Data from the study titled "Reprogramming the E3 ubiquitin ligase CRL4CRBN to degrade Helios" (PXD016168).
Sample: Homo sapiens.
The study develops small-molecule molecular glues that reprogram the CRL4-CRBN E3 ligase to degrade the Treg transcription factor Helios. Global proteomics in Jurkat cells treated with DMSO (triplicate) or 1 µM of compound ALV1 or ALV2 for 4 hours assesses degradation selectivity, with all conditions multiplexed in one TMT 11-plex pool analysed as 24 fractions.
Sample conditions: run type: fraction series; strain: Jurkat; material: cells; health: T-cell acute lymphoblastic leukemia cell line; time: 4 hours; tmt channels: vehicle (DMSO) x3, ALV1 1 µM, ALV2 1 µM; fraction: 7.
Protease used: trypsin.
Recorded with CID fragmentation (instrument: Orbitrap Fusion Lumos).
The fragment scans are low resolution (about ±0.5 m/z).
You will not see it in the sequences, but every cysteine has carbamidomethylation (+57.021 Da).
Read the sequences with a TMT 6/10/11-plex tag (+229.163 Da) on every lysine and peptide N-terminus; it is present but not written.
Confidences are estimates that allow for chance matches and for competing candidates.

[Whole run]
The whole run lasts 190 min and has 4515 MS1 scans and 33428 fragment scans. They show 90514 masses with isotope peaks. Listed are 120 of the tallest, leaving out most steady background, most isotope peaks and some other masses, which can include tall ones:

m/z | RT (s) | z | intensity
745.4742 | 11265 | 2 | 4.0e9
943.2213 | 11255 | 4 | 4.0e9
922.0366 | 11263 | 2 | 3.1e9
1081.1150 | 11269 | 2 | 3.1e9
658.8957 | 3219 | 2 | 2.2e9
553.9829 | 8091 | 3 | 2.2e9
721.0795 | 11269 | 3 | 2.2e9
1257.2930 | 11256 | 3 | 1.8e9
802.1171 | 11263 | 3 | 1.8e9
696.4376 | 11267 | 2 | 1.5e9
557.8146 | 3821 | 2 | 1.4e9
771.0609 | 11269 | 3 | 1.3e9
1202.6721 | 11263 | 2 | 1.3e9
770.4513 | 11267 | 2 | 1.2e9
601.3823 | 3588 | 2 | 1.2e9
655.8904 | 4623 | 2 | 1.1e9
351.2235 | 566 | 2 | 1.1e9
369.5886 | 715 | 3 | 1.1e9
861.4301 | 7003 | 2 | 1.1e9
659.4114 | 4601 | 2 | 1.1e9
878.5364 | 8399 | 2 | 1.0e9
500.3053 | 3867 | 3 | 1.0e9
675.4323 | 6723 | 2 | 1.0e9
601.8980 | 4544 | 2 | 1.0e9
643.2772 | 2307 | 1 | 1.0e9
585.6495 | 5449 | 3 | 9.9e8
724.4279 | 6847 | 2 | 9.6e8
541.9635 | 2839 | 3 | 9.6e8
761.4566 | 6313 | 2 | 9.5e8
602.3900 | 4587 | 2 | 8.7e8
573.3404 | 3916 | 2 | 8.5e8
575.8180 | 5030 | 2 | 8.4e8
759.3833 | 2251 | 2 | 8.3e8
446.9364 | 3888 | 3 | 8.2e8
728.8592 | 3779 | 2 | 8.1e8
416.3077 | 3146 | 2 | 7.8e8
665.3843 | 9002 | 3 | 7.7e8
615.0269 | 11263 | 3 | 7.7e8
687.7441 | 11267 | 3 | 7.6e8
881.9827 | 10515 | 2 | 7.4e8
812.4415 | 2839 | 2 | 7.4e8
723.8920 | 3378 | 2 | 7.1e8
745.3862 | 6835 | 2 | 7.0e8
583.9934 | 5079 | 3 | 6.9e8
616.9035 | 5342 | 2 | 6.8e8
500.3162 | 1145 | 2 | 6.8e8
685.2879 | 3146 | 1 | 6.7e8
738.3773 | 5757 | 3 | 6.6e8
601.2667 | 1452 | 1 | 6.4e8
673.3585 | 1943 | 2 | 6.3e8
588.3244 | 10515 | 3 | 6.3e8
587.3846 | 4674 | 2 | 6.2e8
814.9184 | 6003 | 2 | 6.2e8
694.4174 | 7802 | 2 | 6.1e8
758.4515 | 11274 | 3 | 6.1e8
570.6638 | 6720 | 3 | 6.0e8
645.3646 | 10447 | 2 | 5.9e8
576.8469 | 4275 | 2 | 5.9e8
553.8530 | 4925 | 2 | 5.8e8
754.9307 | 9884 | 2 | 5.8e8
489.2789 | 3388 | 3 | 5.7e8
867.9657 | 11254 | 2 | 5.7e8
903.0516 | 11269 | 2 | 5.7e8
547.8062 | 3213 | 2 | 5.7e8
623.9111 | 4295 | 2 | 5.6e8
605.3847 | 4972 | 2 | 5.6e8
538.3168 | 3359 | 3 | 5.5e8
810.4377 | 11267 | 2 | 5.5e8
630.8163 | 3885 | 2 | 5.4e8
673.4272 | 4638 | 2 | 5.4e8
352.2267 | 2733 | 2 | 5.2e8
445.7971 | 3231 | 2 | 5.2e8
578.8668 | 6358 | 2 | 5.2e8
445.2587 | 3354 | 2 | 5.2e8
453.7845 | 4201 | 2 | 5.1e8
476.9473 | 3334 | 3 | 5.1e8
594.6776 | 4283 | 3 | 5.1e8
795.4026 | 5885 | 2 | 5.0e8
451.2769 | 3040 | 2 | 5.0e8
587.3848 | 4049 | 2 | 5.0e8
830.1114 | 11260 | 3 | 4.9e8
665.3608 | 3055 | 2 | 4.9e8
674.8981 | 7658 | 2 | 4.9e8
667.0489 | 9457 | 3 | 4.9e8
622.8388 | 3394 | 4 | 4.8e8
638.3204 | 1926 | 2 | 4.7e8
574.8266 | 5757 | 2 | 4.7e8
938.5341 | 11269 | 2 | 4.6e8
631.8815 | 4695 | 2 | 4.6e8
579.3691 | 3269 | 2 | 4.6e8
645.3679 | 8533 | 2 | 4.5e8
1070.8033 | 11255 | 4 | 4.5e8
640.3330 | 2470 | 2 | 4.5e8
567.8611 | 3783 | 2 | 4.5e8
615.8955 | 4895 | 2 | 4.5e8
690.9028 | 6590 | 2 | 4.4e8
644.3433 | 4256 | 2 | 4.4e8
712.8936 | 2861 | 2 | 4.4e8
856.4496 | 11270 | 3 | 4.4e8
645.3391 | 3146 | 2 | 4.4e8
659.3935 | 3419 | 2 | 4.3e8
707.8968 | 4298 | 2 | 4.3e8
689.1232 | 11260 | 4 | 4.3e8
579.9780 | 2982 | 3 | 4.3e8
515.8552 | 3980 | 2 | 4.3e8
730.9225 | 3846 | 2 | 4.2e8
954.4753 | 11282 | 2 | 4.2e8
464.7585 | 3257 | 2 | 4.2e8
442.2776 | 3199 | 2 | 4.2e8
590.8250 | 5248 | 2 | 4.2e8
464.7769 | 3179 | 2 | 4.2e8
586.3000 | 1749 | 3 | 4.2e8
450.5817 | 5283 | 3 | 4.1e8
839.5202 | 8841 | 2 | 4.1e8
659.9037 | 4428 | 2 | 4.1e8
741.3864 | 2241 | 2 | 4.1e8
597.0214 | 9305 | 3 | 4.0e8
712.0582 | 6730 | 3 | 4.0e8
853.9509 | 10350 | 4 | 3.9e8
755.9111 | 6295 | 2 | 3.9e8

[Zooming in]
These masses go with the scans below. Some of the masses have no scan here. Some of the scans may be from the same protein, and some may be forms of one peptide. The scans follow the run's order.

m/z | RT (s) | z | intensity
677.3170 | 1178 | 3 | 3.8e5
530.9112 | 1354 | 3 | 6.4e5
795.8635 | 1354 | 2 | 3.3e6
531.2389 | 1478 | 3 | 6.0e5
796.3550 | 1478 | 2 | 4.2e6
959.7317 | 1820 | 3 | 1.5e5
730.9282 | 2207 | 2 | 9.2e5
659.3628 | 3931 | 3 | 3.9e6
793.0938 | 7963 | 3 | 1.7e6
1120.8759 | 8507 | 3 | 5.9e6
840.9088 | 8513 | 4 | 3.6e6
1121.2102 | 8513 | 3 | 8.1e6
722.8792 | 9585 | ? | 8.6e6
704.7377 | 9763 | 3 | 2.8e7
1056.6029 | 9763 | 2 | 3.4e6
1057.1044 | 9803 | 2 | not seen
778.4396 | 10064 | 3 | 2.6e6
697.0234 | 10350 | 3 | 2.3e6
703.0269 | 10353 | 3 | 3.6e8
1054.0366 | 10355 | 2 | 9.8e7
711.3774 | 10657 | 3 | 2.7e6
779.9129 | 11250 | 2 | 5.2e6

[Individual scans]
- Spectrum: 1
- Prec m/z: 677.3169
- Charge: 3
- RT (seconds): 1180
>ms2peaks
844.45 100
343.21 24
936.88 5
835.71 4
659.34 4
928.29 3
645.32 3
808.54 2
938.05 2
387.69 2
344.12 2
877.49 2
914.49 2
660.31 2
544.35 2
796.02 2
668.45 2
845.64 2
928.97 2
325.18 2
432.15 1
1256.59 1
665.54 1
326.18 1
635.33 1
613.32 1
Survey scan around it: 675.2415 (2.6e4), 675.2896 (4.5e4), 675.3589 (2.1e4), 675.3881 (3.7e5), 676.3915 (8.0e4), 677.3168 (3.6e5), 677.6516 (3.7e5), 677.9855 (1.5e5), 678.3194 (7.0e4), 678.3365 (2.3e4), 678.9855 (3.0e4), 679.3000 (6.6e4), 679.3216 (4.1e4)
Assignments:
m/z 343.21: y3+
m/z 387.69: y6++
m/z 635.33: b4+
m/z 877.49: b7+
m/z 1256.59: b10+
m/z 928.29: b15++
Best match: NGSFGGQYSECRDPAR - 0.90

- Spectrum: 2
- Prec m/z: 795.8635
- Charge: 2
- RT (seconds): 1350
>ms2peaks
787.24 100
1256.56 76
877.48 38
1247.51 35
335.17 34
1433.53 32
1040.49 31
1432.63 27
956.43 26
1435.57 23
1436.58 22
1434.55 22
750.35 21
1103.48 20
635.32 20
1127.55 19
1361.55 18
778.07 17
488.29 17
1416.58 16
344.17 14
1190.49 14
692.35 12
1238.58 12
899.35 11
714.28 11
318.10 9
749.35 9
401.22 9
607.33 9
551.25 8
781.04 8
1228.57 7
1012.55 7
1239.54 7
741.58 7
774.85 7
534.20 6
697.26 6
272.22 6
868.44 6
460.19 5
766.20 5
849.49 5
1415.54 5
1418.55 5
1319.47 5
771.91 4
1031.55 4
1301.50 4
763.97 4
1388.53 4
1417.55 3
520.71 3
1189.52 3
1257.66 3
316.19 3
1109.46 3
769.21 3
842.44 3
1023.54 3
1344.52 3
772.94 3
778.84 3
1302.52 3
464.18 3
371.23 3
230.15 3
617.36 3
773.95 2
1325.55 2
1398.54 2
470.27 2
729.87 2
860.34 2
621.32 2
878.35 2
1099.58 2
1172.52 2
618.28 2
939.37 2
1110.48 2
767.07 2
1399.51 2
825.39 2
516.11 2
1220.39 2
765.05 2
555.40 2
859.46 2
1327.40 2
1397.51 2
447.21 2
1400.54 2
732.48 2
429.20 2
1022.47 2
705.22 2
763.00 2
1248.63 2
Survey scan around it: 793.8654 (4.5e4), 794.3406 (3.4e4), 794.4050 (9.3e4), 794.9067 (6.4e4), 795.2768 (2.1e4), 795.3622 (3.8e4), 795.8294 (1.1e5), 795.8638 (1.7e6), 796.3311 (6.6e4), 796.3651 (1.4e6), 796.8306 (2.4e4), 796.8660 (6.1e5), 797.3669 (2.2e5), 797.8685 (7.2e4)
Compared with scan 1, the neutral mass is about 439.22 Da lighter. Recurring here: scan 1's b4+, b7+ and b10+.
Assignments:
m/z 335.17: y2+
m/z 464.18: y3+
m/z 551.25: y4+
m/z 714.28: y5+
m/z 842.44: y6+
m/z 899.35: y7+
m/z 956.43: y8+
m/z 1103.48: y9+
m/z 1190.49: y10+
m/z 1247.51: y11+
m/z 344.17: b1+
m/z 401.22: b2+
m/z 488.29: b3+
m/z 635.32: b4+
m/z 692.35: b5+
m/z 749.35: b6+
m/z 877.48: b7+
m/z 1040.49: b8+
m/z 1127.55: b9+
m/z 1256.56: b10+
m/z 1416.58: b11+
m/z 318.10: y2-NH3+
m/z 534.20: y4-NH3+
m/z 697.26: y5-NH3+
m/z 1172.52: y10-H2O+
m/z 470.27: b3-H2O+
m/z 617.36: b4-H2O+
m/z 859.46: b7-H2O+
m/z 860.34: b7-NH3+
m/z 1022.47: b8-H2O+
m/z 1023.54: b8-NH3+
m/z 1109.46: b9-H2O+
m/z 1238.58: b10-H2O+
m/z 1398.54: b11-H2O+
m/z 316.19: a1+
m/z 460.19: a3+
m/z 607.33: a4+
m/z 849.49: a7+
m/z 1012.55: a8+
m/z 1099.58: a9+
m/z 1228.57: a10+
m/z 787.24: precursor-H2O++
m/z 878.35: b7+ iso1
m/z 1248.63: y11+ iso1
m/z 1257.66: b10+ iso1
m/z 1417.55: b11+ iso1
Best match: NGSFGGQYSECR - 0.99

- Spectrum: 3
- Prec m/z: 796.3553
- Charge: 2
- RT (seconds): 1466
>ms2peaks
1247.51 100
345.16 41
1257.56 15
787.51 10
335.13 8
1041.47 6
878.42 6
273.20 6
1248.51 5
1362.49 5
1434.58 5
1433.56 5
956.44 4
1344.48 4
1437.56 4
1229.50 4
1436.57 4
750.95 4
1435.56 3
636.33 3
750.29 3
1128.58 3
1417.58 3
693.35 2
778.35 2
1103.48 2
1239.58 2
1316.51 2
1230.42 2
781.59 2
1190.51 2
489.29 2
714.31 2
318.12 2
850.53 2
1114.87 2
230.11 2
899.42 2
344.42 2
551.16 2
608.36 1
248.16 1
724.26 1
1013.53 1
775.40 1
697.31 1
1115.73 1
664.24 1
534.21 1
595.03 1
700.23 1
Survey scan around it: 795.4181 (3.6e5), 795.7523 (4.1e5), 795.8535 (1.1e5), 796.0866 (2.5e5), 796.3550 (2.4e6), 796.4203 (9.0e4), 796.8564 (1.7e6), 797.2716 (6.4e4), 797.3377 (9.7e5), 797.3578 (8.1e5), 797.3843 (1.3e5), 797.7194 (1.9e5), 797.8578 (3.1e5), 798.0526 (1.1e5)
Against scan 2, this peptide measures about 0.98 Da heavier. Recurring here: that scan's y2+, y5+, y8+, y9+ and y11+.
Assignments:
m/z 335.13: y2+
m/z 714.31: y5+
m/z 956.44: y8+
m/z 1103.48: y9+
m/z 1247.51: y11+
m/z 345.16: b1+
m/z 489.29: b3+
m/z 636.33: b4+
m/z 693.35: b5+
m/z 750.29: b6+
m/z 878.42: b7+
m/z 1041.47: b8+
m/z 1128.58: b9+
m/z 1257.56: b10+
m/z 1417.58: b11+
m/z 1229.50: y11-H2O+
m/z 1239.58: b10-H2O+
m/z 787.51: precursor-H2O++
m/z 1248.51: y11+ iso1
Best match: N(+0.98)GSFGGQYSECR - 0.99

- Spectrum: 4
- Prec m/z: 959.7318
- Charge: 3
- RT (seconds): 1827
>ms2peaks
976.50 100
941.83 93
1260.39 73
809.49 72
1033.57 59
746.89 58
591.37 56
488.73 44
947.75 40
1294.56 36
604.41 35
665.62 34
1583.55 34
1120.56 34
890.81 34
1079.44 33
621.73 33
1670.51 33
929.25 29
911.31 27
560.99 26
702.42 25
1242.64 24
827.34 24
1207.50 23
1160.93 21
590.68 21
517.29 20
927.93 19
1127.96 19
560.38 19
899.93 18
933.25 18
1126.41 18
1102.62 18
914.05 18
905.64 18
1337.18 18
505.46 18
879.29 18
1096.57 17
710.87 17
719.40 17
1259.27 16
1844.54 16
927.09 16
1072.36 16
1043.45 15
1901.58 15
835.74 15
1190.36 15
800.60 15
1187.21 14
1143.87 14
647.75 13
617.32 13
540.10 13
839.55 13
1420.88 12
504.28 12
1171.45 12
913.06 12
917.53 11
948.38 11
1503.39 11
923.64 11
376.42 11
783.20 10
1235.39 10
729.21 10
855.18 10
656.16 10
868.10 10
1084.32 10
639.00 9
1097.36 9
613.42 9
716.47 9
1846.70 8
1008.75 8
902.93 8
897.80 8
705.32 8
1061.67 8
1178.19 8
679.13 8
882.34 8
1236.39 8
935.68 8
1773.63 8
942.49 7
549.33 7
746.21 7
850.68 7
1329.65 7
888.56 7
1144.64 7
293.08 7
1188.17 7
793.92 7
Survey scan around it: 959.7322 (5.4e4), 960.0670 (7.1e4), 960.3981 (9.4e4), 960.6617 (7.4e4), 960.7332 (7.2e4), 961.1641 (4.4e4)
Assignments:
m/z 376.42: y1+
m/z 504.28: y2+
m/z 591.37: y3+
m/z 719.40: y4+
m/z 976.50: y6+
m/z 488.73: y6++
m/z 1033.57: y7+
m/z 517.29: y7++
m/z 1120.56: y8+
m/z 560.99: y8++
m/z 1207.50: y9+
m/z 604.41: y9++
m/z 1294.56: y10+
m/z 647.75: y10++
m/z 729.21: y11++
m/z 809.49: y12++
m/z 890.81: y13++
m/z 679.13: b3+
m/z 549.33: b7++
m/z 1260.39: b8+
m/z 1583.55: b10+
m/z 1670.51: b11+
m/z 835.74: b11++
m/z 1844.54: b13+
m/z 1901.58: b14+
m/z 1143.87: b17++
m/z 702.42: y4-NH3+
m/z 1102.62: y8-H2O+
m/z 639.00: y10-H2O++
m/z 914.05: b13-H2O++
m/z 942.49: b14-H2O++
m/z 879.29: b12++ or y5+
m/z 1079.44: b7-H2O+ or b16++
Best match: CCENCGSYCYSSSGPCQSQK - 0.99

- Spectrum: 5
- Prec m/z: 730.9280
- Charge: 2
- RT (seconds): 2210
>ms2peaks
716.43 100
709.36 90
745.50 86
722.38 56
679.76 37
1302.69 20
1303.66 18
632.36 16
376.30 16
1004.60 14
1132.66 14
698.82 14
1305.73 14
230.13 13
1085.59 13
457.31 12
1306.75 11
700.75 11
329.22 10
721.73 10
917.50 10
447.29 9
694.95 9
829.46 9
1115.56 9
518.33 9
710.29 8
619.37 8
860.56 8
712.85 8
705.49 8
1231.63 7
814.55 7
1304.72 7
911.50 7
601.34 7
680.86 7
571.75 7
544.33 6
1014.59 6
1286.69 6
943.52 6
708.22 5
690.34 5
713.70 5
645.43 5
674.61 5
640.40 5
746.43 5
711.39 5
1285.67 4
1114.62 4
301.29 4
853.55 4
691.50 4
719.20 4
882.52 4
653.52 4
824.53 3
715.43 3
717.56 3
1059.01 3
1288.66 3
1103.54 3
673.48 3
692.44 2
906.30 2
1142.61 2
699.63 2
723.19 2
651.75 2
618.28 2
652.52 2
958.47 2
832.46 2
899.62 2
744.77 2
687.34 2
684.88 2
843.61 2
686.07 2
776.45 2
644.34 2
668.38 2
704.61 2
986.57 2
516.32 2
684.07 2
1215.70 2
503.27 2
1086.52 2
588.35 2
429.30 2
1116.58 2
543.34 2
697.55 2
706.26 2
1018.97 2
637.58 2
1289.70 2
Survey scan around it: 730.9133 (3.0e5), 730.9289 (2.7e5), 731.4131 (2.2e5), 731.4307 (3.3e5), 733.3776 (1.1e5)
Assignments:
m/z 376.30: y1+
m/z 447.29: y2+
m/z 518.33: y3+
m/z 632.36: y4+
m/z 745.50: y5+
m/z 645.43: b4+
m/z 716.43: b5+
m/z 829.46: b6+
m/z 943.52: b7+
m/z 1014.59: b8+
m/z 1085.59: b9+
m/z 721.73: precursor-H2O++
m/z 717.56: b5+ iso1
m/z 746.43: y5+ iso1
m/z 1086.52: b9+ iso1
Best match: SEQAALNAAK - 0.99

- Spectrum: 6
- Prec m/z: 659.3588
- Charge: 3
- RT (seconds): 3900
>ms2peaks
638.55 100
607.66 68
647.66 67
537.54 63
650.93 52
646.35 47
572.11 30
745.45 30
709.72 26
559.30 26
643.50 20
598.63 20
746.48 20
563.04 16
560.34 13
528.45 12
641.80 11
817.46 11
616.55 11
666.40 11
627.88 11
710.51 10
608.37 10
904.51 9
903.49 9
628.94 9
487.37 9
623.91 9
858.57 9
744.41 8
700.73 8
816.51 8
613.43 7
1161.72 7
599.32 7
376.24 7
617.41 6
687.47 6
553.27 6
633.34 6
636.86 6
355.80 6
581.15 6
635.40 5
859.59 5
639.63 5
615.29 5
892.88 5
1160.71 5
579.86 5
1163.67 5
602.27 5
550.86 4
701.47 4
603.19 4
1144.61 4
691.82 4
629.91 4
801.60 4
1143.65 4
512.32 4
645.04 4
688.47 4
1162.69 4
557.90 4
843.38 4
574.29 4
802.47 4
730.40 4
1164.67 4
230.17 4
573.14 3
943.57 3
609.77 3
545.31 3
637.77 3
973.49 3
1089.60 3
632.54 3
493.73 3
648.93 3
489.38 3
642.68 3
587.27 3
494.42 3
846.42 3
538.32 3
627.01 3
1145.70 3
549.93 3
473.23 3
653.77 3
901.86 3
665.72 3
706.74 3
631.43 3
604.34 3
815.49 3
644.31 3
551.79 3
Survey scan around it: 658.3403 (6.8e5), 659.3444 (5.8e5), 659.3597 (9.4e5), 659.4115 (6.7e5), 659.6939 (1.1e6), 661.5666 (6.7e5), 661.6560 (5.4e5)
Assignments:
m/z 559.30: y5+
m/z 646.35: y6+
m/z 745.45: y7+
m/z 816.51: y8+
m/z 903.49: y9+
m/z 487.37: b3+
m/z 574.29: b4+
m/z 687.47: b5+
m/z 744.41: b6+
m/z 858.57: b8+
m/z 537.54: b10++
m/z 1160.71: b11+
m/z 616.55: b12++
m/z 709.72: b14++
m/z 528.45: b10-H2O++
m/z 572.11: b11-H2O++
m/z 607.66: b12-H2O++ or y13-H2O++
m/z 859.59: b8+ iso1
Best match: SAVSIGGGNTSAVSPSSIR - 0.99

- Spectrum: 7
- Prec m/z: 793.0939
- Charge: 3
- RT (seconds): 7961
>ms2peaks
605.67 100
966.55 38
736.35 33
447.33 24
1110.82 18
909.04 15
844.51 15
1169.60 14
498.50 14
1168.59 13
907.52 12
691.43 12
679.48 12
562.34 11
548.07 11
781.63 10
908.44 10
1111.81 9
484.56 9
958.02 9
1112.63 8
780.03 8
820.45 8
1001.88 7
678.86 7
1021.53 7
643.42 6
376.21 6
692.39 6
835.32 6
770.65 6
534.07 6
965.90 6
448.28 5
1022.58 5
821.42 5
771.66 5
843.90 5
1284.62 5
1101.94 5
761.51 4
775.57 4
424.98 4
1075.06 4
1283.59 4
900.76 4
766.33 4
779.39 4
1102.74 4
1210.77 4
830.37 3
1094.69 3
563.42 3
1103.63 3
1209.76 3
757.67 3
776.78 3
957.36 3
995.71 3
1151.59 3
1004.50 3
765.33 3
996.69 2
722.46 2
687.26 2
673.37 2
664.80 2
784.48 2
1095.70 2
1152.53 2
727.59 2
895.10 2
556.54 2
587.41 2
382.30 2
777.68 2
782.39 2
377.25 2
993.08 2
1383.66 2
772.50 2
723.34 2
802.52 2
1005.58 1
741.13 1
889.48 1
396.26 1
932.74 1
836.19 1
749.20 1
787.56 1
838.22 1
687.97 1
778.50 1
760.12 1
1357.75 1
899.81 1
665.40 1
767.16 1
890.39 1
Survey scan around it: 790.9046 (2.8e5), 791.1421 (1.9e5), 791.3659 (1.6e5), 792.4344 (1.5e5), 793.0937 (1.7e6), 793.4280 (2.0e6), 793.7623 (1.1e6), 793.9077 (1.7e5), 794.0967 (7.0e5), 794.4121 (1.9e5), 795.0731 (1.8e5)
Assignments:
m/z 376.21: y1+
m/z 447.33: y2+
m/z 562.34: y3+
m/z 691.43: y4+
m/z 820.45: y5+
m/z 907.52: y6+
m/z 1021.53: y7+
m/z 1168.59: y8+
m/z 1283.59: y9+
m/z 765.33: y11++
m/z 995.71: b5+
m/z 498.50: b5++
m/z 1094.69: b6+
m/z 548.07: b6++
m/z 1209.76: b7+
m/z 605.67: b7++
m/z 678.86: b8++
m/z 736.35: b9++
m/z 673.37: y4-H2O+
m/z 1004.50: y7-NH3+
m/z 1151.59: y8-NH3+
m/z 377.25: y1+ iso1
m/z 448.28: y2+ iso1
m/z 563.42: y3+ iso1
m/z 692.39: y4+ iso1
m/z 821.42: y5+ iso1
m/z 1005.58: y7-NH3+ iso1
m/z 1022.58: y7+ iso1
m/z 1095.70: b6+ iso1
m/z 1152.53: y8-NH3+ iso1
Best match: KGFGFVDFNSEEDAK - 0.99

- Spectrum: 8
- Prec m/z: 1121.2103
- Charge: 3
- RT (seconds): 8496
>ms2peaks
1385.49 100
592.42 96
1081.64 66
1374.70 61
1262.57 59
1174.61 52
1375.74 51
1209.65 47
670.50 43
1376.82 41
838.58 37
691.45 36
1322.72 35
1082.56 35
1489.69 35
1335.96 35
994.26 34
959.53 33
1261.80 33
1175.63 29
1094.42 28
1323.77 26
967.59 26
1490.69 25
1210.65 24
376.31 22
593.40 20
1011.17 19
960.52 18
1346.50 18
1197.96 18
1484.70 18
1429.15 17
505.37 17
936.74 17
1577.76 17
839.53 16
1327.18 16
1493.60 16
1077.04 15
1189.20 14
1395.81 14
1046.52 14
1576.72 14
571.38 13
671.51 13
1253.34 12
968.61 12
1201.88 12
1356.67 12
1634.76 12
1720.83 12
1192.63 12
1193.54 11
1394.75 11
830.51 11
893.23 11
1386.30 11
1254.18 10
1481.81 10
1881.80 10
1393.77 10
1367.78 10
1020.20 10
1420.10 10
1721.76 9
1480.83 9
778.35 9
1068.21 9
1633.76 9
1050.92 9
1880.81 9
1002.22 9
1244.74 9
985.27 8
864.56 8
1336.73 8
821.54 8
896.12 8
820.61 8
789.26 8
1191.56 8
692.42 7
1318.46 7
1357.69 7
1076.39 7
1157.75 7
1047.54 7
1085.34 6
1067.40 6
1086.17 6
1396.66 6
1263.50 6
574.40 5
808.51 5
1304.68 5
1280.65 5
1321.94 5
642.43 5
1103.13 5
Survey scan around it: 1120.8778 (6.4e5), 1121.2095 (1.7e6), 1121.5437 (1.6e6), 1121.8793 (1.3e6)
Assignments:
m/z 376.31: y1+
m/z 505.37: y2+
m/z 592.42: y3+
m/z 691.45: y4+
m/z 838.58: y5+
m/z 967.59: y6+
m/z 1082.56: y7+
m/z 1210.65: y8+
m/z 1323.77: y9+
m/z 1394.75: y10+
m/z 1481.81: y11+
m/z 994.26: y16++
m/z 1050.92: y17++
m/z 1094.42: y18++
m/z 571.38: b3+
m/z 670.50: b4+
m/z 830.51: b5+
m/z 959.53: b6+
m/z 1046.52: b7+
m/z 1174.61: b8+
m/z 1261.80: b9+
m/z 1374.70: b10+
m/z 1489.69: b11+
m/z 1576.72: b12+
m/z 1633.76: b13+
m/z 1720.83: b14+
m/z 1880.81: b15+
m/z 1020.20: b17++
m/z 1197.96: b20++
m/z 1262.57: b21++
m/z 1335.96: b22++
m/z 1385.49: b23++
m/z 1429.15: b24++
m/z 1493.60: b25++
m/z 574.40: y3-H2O+
m/z 820.61: y5-H2O+
m/z 1192.63: y8-H2O+
m/z 1356.67: b10-H2O+
m/z 808.51: b13-H2O++
m/z 1011.17: b17-H2O++
m/z 1067.40: b18-H2O++
m/z 1189.20: b20-H2O++
m/z 1327.18: b22-H2O++
m/z 1484.70: b25-H2O++
m/z 642.43: a4+
m/z 821.54: y5-NH3+ or y12++
m/z 593.40: y3+ iso1
m/z 671.51: b4+ iso1
m/z 692.42: y4+ iso1
m/z 839.53: y5+ iso1
m/z 960.52: b6+ iso1
m/z 968.61: y6+ iso1
m/z 1047.54: b7+ iso1
m/z 1175.63: b8+ iso1
m/z 1375.74: b10+ iso1
m/z 1490.69: b11+ iso1
m/z 1721.76: b14+ iso1
m/z 1881.80: b15+ iso1
Best match: NLNVCESQSLDSGSCSALQN(+0.98)EFVSEK - 0.55 or NLNVCESQSLDSGSCSALQNEFVSEK picked at isotope +1 - 0.15 or NLNVCESQSLDSGSCSALQ(+0.98)NEFVSEK - 0.10 or NLNVCESQ(+0.98)SLDSGSCSALQNEFVSEK - 0.10

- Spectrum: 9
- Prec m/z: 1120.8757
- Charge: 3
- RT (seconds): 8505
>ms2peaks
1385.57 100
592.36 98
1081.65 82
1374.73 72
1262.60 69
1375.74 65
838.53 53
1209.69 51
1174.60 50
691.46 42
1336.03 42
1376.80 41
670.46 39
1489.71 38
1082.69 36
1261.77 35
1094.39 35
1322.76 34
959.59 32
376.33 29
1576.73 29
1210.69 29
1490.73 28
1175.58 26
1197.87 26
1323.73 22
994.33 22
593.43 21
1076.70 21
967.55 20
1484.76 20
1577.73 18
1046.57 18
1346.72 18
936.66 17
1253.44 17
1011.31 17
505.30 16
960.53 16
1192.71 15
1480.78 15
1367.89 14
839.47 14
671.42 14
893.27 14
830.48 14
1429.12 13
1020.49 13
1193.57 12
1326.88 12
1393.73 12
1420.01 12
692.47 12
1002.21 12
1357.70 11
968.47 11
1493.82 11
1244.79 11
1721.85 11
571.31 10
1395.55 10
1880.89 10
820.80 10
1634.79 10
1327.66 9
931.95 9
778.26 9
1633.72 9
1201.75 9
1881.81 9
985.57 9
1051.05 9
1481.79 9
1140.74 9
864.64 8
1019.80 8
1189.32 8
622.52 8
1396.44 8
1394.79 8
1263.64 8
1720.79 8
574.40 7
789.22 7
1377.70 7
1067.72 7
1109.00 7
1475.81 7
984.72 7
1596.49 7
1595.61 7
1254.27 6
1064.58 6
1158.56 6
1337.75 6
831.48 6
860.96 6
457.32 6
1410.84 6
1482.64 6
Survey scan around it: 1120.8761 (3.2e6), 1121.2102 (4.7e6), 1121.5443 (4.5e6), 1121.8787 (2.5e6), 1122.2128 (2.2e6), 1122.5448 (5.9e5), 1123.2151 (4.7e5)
Assignments:
m/z 376.33: y1+
m/z 505.30: y2+
m/z 592.36: y3+
m/z 691.46: y4+
m/z 838.53: y5+
m/z 967.55: y6+
m/z 1081.65: y7+
m/z 1209.69: y8+
m/z 1322.76: y9+
m/z 1393.73: y10+
m/z 1480.78: y11+
m/z 864.64: y13++
m/z 893.27: y14++
m/z 936.66: y15++
m/z 994.33: y16++
m/z 1094.39: y18++
m/z 1201.75: y20++
m/z 1395.55: y23++
m/z 457.32: b2+
m/z 571.31: b3+
m/z 670.46: b4+
m/z 830.48: b5+
m/z 959.59: b6+
m/z 1046.57: b7+
m/z 1174.60: b8+
m/z 1374.73: b10+
m/z 1489.71: b11+
m/z 1576.73: b12+
m/z 1633.72: b13+
m/z 1720.79: b14+
m/z 860.96: b14++
m/z 1880.89: b15+
m/z 984.72: b16++
m/z 1076.70: b18++
m/z 1140.74: b19++
m/z 1197.87: b20++
m/z 1336.03: b22++
m/z 1385.57: b23++
m/z 574.40: y3-H2O+
m/z 1064.58: y7-NH3+
m/z 1357.70: b10-NH3+
m/z 931.95: b15-H2O++
m/z 1067.72: b18-H2O++
m/z 1326.88: b22-H2O++
m/z 1192.71: y20-H2O++ or y8-NH3+
m/z 1261.77: b9+ or b21++
m/z 593.43: y3+ iso1
m/z 671.42: b4+ iso1
m/z 692.47: y4+ iso1
m/z 831.48: b5+ iso1
m/z 839.47: y5+ iso1
m/z 960.53: b6+ iso1
m/z 968.47: y6+ iso1
m/z 1082.69: y7+ iso1
m/z 1175.58: b8+ iso1
m/z 1210.69: y8+ iso1
m/z 1323.73: y9+ iso1
m/z 1375.74: b10+ iso1
m/z 1394.79: y10+ iso1
m/z 1481.79: y11+ iso1
m/z 1490.73: b11+ iso1
m/z 1577.73: b12+ iso1
m/z 1634.79: b13+ iso1
m/z 1881.81: b15+ iso1
Best match: NLNVCESQSLDSGSCSALQNEFVSEK - 0.99

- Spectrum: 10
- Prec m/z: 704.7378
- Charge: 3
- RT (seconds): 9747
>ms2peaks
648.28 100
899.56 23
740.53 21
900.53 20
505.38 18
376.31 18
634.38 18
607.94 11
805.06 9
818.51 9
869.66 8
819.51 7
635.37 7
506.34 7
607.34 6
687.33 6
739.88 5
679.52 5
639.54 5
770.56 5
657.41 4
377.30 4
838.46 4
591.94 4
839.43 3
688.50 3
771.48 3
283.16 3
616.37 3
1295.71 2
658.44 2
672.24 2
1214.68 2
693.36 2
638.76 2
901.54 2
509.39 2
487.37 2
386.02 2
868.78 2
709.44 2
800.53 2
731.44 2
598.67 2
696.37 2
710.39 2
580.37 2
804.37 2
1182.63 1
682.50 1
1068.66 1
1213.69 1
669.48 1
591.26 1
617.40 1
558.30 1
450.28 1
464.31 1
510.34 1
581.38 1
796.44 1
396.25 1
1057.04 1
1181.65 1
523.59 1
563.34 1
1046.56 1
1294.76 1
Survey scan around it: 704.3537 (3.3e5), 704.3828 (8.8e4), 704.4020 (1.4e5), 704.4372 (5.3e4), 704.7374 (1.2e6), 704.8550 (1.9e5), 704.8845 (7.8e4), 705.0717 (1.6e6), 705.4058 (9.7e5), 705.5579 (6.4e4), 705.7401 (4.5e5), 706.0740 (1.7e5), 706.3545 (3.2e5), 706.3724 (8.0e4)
Assignments:
m/z 376.31: y1+
m/z 505.38: y2+
m/z 634.38: y3+
m/z 818.51: y5+
m/z 1213.69: y9+
m/z 607.34: y9++
m/z 657.41: b5+
m/z 770.56: b6+
m/z 899.56: b7+
m/z 1181.65: b10+
m/z 1294.76: b11+
m/z 648.28: b11++
m/z 739.88: b13++
m/z 616.37: y3-H2O+
m/z 687.33: y4-H2O+
m/z 377.30: y1+ iso1
m/z 506.34: y2+ iso1
m/z 617.40: y3-H2O+ iso1
m/z 635.37: y3+ iso1
m/z 658.44: b5+ iso1
m/z 771.48: b6+ iso1
Best match: AAGEVLEPANLLAEEK - 0.99

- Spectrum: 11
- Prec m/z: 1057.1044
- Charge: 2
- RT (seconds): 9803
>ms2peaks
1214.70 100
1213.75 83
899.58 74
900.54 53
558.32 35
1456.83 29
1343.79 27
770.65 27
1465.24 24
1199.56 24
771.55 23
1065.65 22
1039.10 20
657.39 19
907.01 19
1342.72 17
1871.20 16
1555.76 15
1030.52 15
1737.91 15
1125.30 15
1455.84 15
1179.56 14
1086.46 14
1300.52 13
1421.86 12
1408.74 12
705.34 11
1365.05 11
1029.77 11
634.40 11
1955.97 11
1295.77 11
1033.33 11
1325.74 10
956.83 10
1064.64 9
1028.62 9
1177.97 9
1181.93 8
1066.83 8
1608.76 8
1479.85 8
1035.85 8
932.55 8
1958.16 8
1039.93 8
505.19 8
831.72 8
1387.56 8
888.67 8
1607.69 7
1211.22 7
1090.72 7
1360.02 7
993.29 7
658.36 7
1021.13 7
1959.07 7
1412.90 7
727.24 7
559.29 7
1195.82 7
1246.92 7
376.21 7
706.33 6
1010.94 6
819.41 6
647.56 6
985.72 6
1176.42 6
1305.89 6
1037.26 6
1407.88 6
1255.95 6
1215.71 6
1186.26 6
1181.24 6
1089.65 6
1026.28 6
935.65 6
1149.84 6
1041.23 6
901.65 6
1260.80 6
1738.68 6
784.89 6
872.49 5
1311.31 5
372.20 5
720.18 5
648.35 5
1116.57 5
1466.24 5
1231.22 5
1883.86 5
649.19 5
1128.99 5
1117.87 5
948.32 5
Assignments:
m/z 376.21: y1+
m/z 505.19: y2+
m/z 634.40: y3+
m/z 705.34: y4+
m/z 1116.57: y8+
m/z 1213.75: y9+
m/z 1342.72: y10+
m/z 1455.84: y11+
m/z 372.20: b2+
m/z 558.32: b4+
m/z 657.39: b5+
m/z 770.65: b6+
m/z 899.58: b7+
m/z 1407.88: b12+
m/z 1028.62: y7-NH3+
m/z 1195.82: y9-H2O+
m/z 1325.74: y10-NH3+
m/z 559.29: b4+ iso1
m/z 658.36: b5+ iso1
m/z 706.33: y4+ iso1
m/z 900.54: b7+ iso1
Best match: AAGEVLEPANLLAEEK picked at isotope +1 - 0.85 or AAGEVLEPAN(+0.98)LLAEEK - 0.10

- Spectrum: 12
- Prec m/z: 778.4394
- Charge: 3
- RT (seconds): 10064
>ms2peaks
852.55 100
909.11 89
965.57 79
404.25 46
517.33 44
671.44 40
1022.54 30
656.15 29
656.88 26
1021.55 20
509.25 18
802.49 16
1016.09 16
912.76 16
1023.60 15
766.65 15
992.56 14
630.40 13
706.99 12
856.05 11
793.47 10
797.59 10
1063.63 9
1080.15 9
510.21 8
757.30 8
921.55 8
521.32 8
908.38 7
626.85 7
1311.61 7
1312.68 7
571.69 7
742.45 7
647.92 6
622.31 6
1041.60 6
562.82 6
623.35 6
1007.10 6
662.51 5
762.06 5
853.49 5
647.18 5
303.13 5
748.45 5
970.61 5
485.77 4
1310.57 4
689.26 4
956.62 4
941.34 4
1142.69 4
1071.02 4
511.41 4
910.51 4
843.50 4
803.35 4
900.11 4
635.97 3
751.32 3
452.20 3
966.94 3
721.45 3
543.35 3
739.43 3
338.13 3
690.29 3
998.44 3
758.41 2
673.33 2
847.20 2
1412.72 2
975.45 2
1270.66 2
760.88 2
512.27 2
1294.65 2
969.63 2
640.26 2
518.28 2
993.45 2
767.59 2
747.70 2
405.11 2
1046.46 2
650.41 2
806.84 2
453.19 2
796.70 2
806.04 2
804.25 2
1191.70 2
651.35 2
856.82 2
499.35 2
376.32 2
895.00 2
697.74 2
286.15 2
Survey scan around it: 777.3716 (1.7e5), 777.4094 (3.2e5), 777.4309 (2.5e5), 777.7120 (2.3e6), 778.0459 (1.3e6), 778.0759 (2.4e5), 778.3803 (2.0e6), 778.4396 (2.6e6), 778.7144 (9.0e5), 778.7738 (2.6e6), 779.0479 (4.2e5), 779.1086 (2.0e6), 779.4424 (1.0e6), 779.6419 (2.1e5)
Assignments:
m/z 303.13: y2+
m/z 404.25: y3+
m/z 517.33: y4+
m/z 630.40: y5+
m/z 793.47: y6+
m/z 921.55: y7+
m/z 992.56: y8+
m/z 1063.63: y9+
m/z 1191.70: y10+
m/z 766.65: y14++
m/z 543.35: b3+
m/z 802.49: b6+
m/z 970.61: b8+
m/z 1041.60: b9+
m/z 1142.69: b10+
m/z 1270.66: b11+
m/z 671.44: b12++
m/z 1412.72: b13+
m/z 706.99: b13++
m/z 852.55: b15++
m/z 909.11: b16++
m/z 965.57: b17++
m/z 1016.09: b18++
m/z 1080.15: b19++
m/z 405.11: y3+ iso1
m/z 518.28: y4+ iso1
m/z 803.35: b6+ iso1
m/z 993.45: y8+ iso1
Best match: VTITGTPAATQAAQYLITQR - 0.99

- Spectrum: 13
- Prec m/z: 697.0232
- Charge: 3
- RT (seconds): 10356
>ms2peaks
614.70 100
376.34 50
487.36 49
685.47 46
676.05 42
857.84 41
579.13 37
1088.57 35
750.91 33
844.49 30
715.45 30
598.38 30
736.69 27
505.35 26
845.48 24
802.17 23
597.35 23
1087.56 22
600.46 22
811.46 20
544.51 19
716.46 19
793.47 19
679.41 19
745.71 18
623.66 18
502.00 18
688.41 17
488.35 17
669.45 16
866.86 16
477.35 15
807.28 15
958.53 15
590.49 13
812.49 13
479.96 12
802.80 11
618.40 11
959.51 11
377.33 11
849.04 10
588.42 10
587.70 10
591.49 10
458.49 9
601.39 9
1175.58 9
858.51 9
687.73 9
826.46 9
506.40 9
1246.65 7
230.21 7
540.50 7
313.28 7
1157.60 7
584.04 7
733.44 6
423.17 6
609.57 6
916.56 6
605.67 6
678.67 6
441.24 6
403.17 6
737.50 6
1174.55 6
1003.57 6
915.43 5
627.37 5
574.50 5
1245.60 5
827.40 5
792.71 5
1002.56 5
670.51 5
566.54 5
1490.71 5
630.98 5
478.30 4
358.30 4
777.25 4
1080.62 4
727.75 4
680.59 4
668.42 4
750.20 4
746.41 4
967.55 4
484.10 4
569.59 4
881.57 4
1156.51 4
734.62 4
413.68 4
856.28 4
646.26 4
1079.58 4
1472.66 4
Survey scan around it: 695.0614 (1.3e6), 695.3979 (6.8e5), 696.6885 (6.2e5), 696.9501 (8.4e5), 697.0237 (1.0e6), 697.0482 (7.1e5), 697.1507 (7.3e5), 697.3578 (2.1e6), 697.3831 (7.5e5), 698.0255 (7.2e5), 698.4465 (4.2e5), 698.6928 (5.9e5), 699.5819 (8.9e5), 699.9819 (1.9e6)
Assignments: -
Best match: unassigned

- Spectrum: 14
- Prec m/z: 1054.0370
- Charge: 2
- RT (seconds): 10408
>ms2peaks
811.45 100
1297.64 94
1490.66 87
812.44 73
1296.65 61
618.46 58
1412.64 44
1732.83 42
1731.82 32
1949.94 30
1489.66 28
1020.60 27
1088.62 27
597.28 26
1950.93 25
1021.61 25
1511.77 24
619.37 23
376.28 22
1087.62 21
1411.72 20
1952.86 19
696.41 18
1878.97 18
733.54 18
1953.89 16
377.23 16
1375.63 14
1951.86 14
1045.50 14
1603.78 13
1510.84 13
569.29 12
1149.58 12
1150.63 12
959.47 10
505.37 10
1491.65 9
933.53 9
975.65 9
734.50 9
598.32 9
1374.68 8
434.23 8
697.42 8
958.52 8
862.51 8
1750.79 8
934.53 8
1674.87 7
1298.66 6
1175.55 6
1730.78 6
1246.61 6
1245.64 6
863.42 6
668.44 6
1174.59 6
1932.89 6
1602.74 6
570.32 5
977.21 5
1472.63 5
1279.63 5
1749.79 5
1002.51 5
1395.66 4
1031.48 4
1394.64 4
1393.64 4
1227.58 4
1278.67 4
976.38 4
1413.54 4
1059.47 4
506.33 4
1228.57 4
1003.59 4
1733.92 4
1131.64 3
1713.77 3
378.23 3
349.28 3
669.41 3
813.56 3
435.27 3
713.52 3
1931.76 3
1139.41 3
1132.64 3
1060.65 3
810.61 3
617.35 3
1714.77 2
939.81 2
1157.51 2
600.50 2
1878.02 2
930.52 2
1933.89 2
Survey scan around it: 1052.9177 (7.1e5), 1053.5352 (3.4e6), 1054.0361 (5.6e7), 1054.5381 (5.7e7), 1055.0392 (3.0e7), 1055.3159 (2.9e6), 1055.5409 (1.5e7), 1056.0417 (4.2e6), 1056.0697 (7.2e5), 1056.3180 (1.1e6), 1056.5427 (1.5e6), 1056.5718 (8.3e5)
Assignments:
m/z 376.28: y1+
m/z 505.37: y2+
m/z 618.46: y3+
m/z 733.54: y4+
m/z 862.51: y5+
m/z 933.53: y6+
m/z 1020.60: y7+
m/z 1149.58: y8+
m/z 1296.65: y9+
m/z 1411.72: y10+
m/z 1510.84: y11+
m/z 1730.78: y13+
m/z 377.23: b1+
m/z 434.23: b2+
m/z 597.28: b3+
m/z 696.41: b4+
m/z 811.45: b5+
m/z 958.52: b6+
m/z 1087.62: b7+
m/z 1174.59: b8+
m/z 1245.64: b9+
m/z 1374.68: b10+
m/z 1489.66: b11+
m/z 1602.74: b12+
m/z 1731.82: b13+
m/z 600.50: y3-H2O+
m/z 1002.51: y7-H2O+
m/z 1131.64: y8-H2O+
m/z 1278.67: y9-H2O+
m/z 1279.63: y9-NH3+
m/z 1393.64: y10-H2O+
m/z 1394.64: y10-NH3+
m/z 1227.58: b9-H2O+
m/z 1472.63: b11-NH3+
m/z 349.28: a1+
m/z 569.29: a3+
m/z 668.44: a4+
m/z 930.52: a6+
m/z 378.23: b1+ iso1
m/z 435.27: b2+ iso1
m/z 506.33: y2+ iso1
m/z 598.32: b3+ iso1
m/z 619.37: y3+ iso1
m/z 697.42: b4+ iso1
m/z 734.50: y4+ iso1
m/z 1228.57: b9-H2O+ iso1
m/z 1395.66: y10-NH3+ iso1
m/z 1732.83: b13+ iso1
Best match: FGYVDFESAEDLEK - 0.99

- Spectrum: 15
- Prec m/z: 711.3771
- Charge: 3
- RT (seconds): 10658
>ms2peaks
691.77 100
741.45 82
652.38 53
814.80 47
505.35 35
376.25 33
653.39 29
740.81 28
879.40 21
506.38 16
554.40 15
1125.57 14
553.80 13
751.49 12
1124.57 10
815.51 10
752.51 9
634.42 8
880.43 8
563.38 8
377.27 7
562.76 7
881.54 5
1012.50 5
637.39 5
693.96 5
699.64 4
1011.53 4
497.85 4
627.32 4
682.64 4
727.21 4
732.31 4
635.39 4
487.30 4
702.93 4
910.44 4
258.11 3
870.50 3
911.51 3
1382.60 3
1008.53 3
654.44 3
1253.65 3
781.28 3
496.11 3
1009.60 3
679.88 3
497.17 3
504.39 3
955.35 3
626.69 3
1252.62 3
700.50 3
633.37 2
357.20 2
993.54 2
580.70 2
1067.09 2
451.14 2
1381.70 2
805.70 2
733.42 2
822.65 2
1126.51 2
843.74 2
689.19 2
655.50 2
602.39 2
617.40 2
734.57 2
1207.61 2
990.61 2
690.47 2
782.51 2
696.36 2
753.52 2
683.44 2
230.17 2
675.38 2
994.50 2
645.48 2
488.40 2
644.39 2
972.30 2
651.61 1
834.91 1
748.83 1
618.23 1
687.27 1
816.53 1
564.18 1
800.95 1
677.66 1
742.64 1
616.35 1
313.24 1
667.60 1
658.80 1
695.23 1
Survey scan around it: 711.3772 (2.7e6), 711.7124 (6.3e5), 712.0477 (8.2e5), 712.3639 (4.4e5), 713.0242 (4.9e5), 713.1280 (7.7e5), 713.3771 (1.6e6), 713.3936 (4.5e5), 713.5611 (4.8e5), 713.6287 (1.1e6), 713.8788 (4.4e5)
Assignments:
m/z 376.25: y1+
m/z 505.35: y2+
m/z 751.49: y4+
m/z 1008.53: y6+
m/z 781.28: b5+
m/z 910.44: b6+
m/z 1011.53: b7+
m/z 1124.57: b8+
m/z 562.76: b8++
m/z 1252.62: b9+
m/z 1381.70: b10+
m/z 691.77: b10++
m/z 814.80: b12++
m/z 879.40: b13++
m/z 487.30: y2-H2O+
m/z 553.80: b8-H2O++
m/z 634.42: y3-H2O+ or b4-H2O+
m/z 652.38: y3+ or b4+
m/z 740.81: y10++ or b11++
m/z 377.27: y1+ iso1
m/z 488.40: y2-H2O+ iso1
Best match: YSATEETLQEVFEK - 0.99

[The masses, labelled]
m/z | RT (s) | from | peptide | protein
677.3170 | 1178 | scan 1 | NGSFGGQYSECRDPAR | AKAP8
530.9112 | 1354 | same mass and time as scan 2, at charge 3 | NGSFGGQYSECR | AKAP8
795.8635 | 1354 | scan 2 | NGSFGGQYSECR | AKAP8
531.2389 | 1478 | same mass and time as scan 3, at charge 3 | N(+0.98)GSFGGQYSECR | AKAP8
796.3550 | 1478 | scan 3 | N(+0.98)GSFGGQYSECR | AKAP8
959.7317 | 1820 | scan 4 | CCENCGSYCYSSSGPCQSQK | ZMYM6
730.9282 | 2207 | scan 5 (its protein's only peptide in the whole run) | SEQAALNAAK | CEP164 (rests on one peptide)
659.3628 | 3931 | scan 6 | SAVSIGGGNTSAVSPSSIR | ZMYM6
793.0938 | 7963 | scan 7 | KGFGFVDFNSEEDAK | NCL
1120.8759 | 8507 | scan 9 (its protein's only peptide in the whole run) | NLNVCESQSLDSGSCSALQNEFVSEK | SFR1 (rests on one peptide)
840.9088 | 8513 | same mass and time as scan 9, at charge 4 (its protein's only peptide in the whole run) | NLNVCESQSLDSGSCSALQNEFVSEK | SFR1 (rests on one peptide)
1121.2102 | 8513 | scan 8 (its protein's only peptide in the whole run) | NLNVCESQSLDSGSCSALQN(+0.98)EFVSEK (uncertain) | SFR1 (rests on one peptide)
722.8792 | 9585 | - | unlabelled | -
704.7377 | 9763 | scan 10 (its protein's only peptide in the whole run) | AAGEVLEPANLLAEEK | ATP6V1D (rests on one peptide)
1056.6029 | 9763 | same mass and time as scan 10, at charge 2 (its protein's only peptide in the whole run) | AAGEVLEPANLLAEEK | ATP6V1D (rests on one peptide)
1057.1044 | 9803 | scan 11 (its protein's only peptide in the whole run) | AAGEVLEPANLLAEEK picked at isotope +1 | ATP6V1D (rests on one peptide)
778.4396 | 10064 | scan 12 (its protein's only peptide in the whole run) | VTITGTPAATQAAQYLITQR | NOVA1 (rests on one peptide)
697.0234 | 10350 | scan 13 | unlabelled | -
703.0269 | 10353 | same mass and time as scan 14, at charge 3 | FGYVDFESAEDLEK | NCL
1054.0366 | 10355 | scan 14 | FGYVDFESAEDLEK | NCL
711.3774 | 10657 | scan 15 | YSATEETLQEVFEK | NCL
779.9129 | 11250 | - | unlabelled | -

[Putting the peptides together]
- Scans 1, 2 and 3: 2 peptides of A-kinase anchor protein 8 (AKAP8, O43823). These scans cover residues 163-178 of its 692 residues.
- Scans 4 and 6: 2 peptides of Zinc finger MYM-type protein 6 (ZMYM6, O95789). These scans cover residues 234-253 and 384-402 of its 1325 residues.
- Scans 7, 14 and 15: 3 peptides of Nucleolin (NCL, P19338). These scans cover residues 349-362, 495-508 and 610-624 of its 710 residues.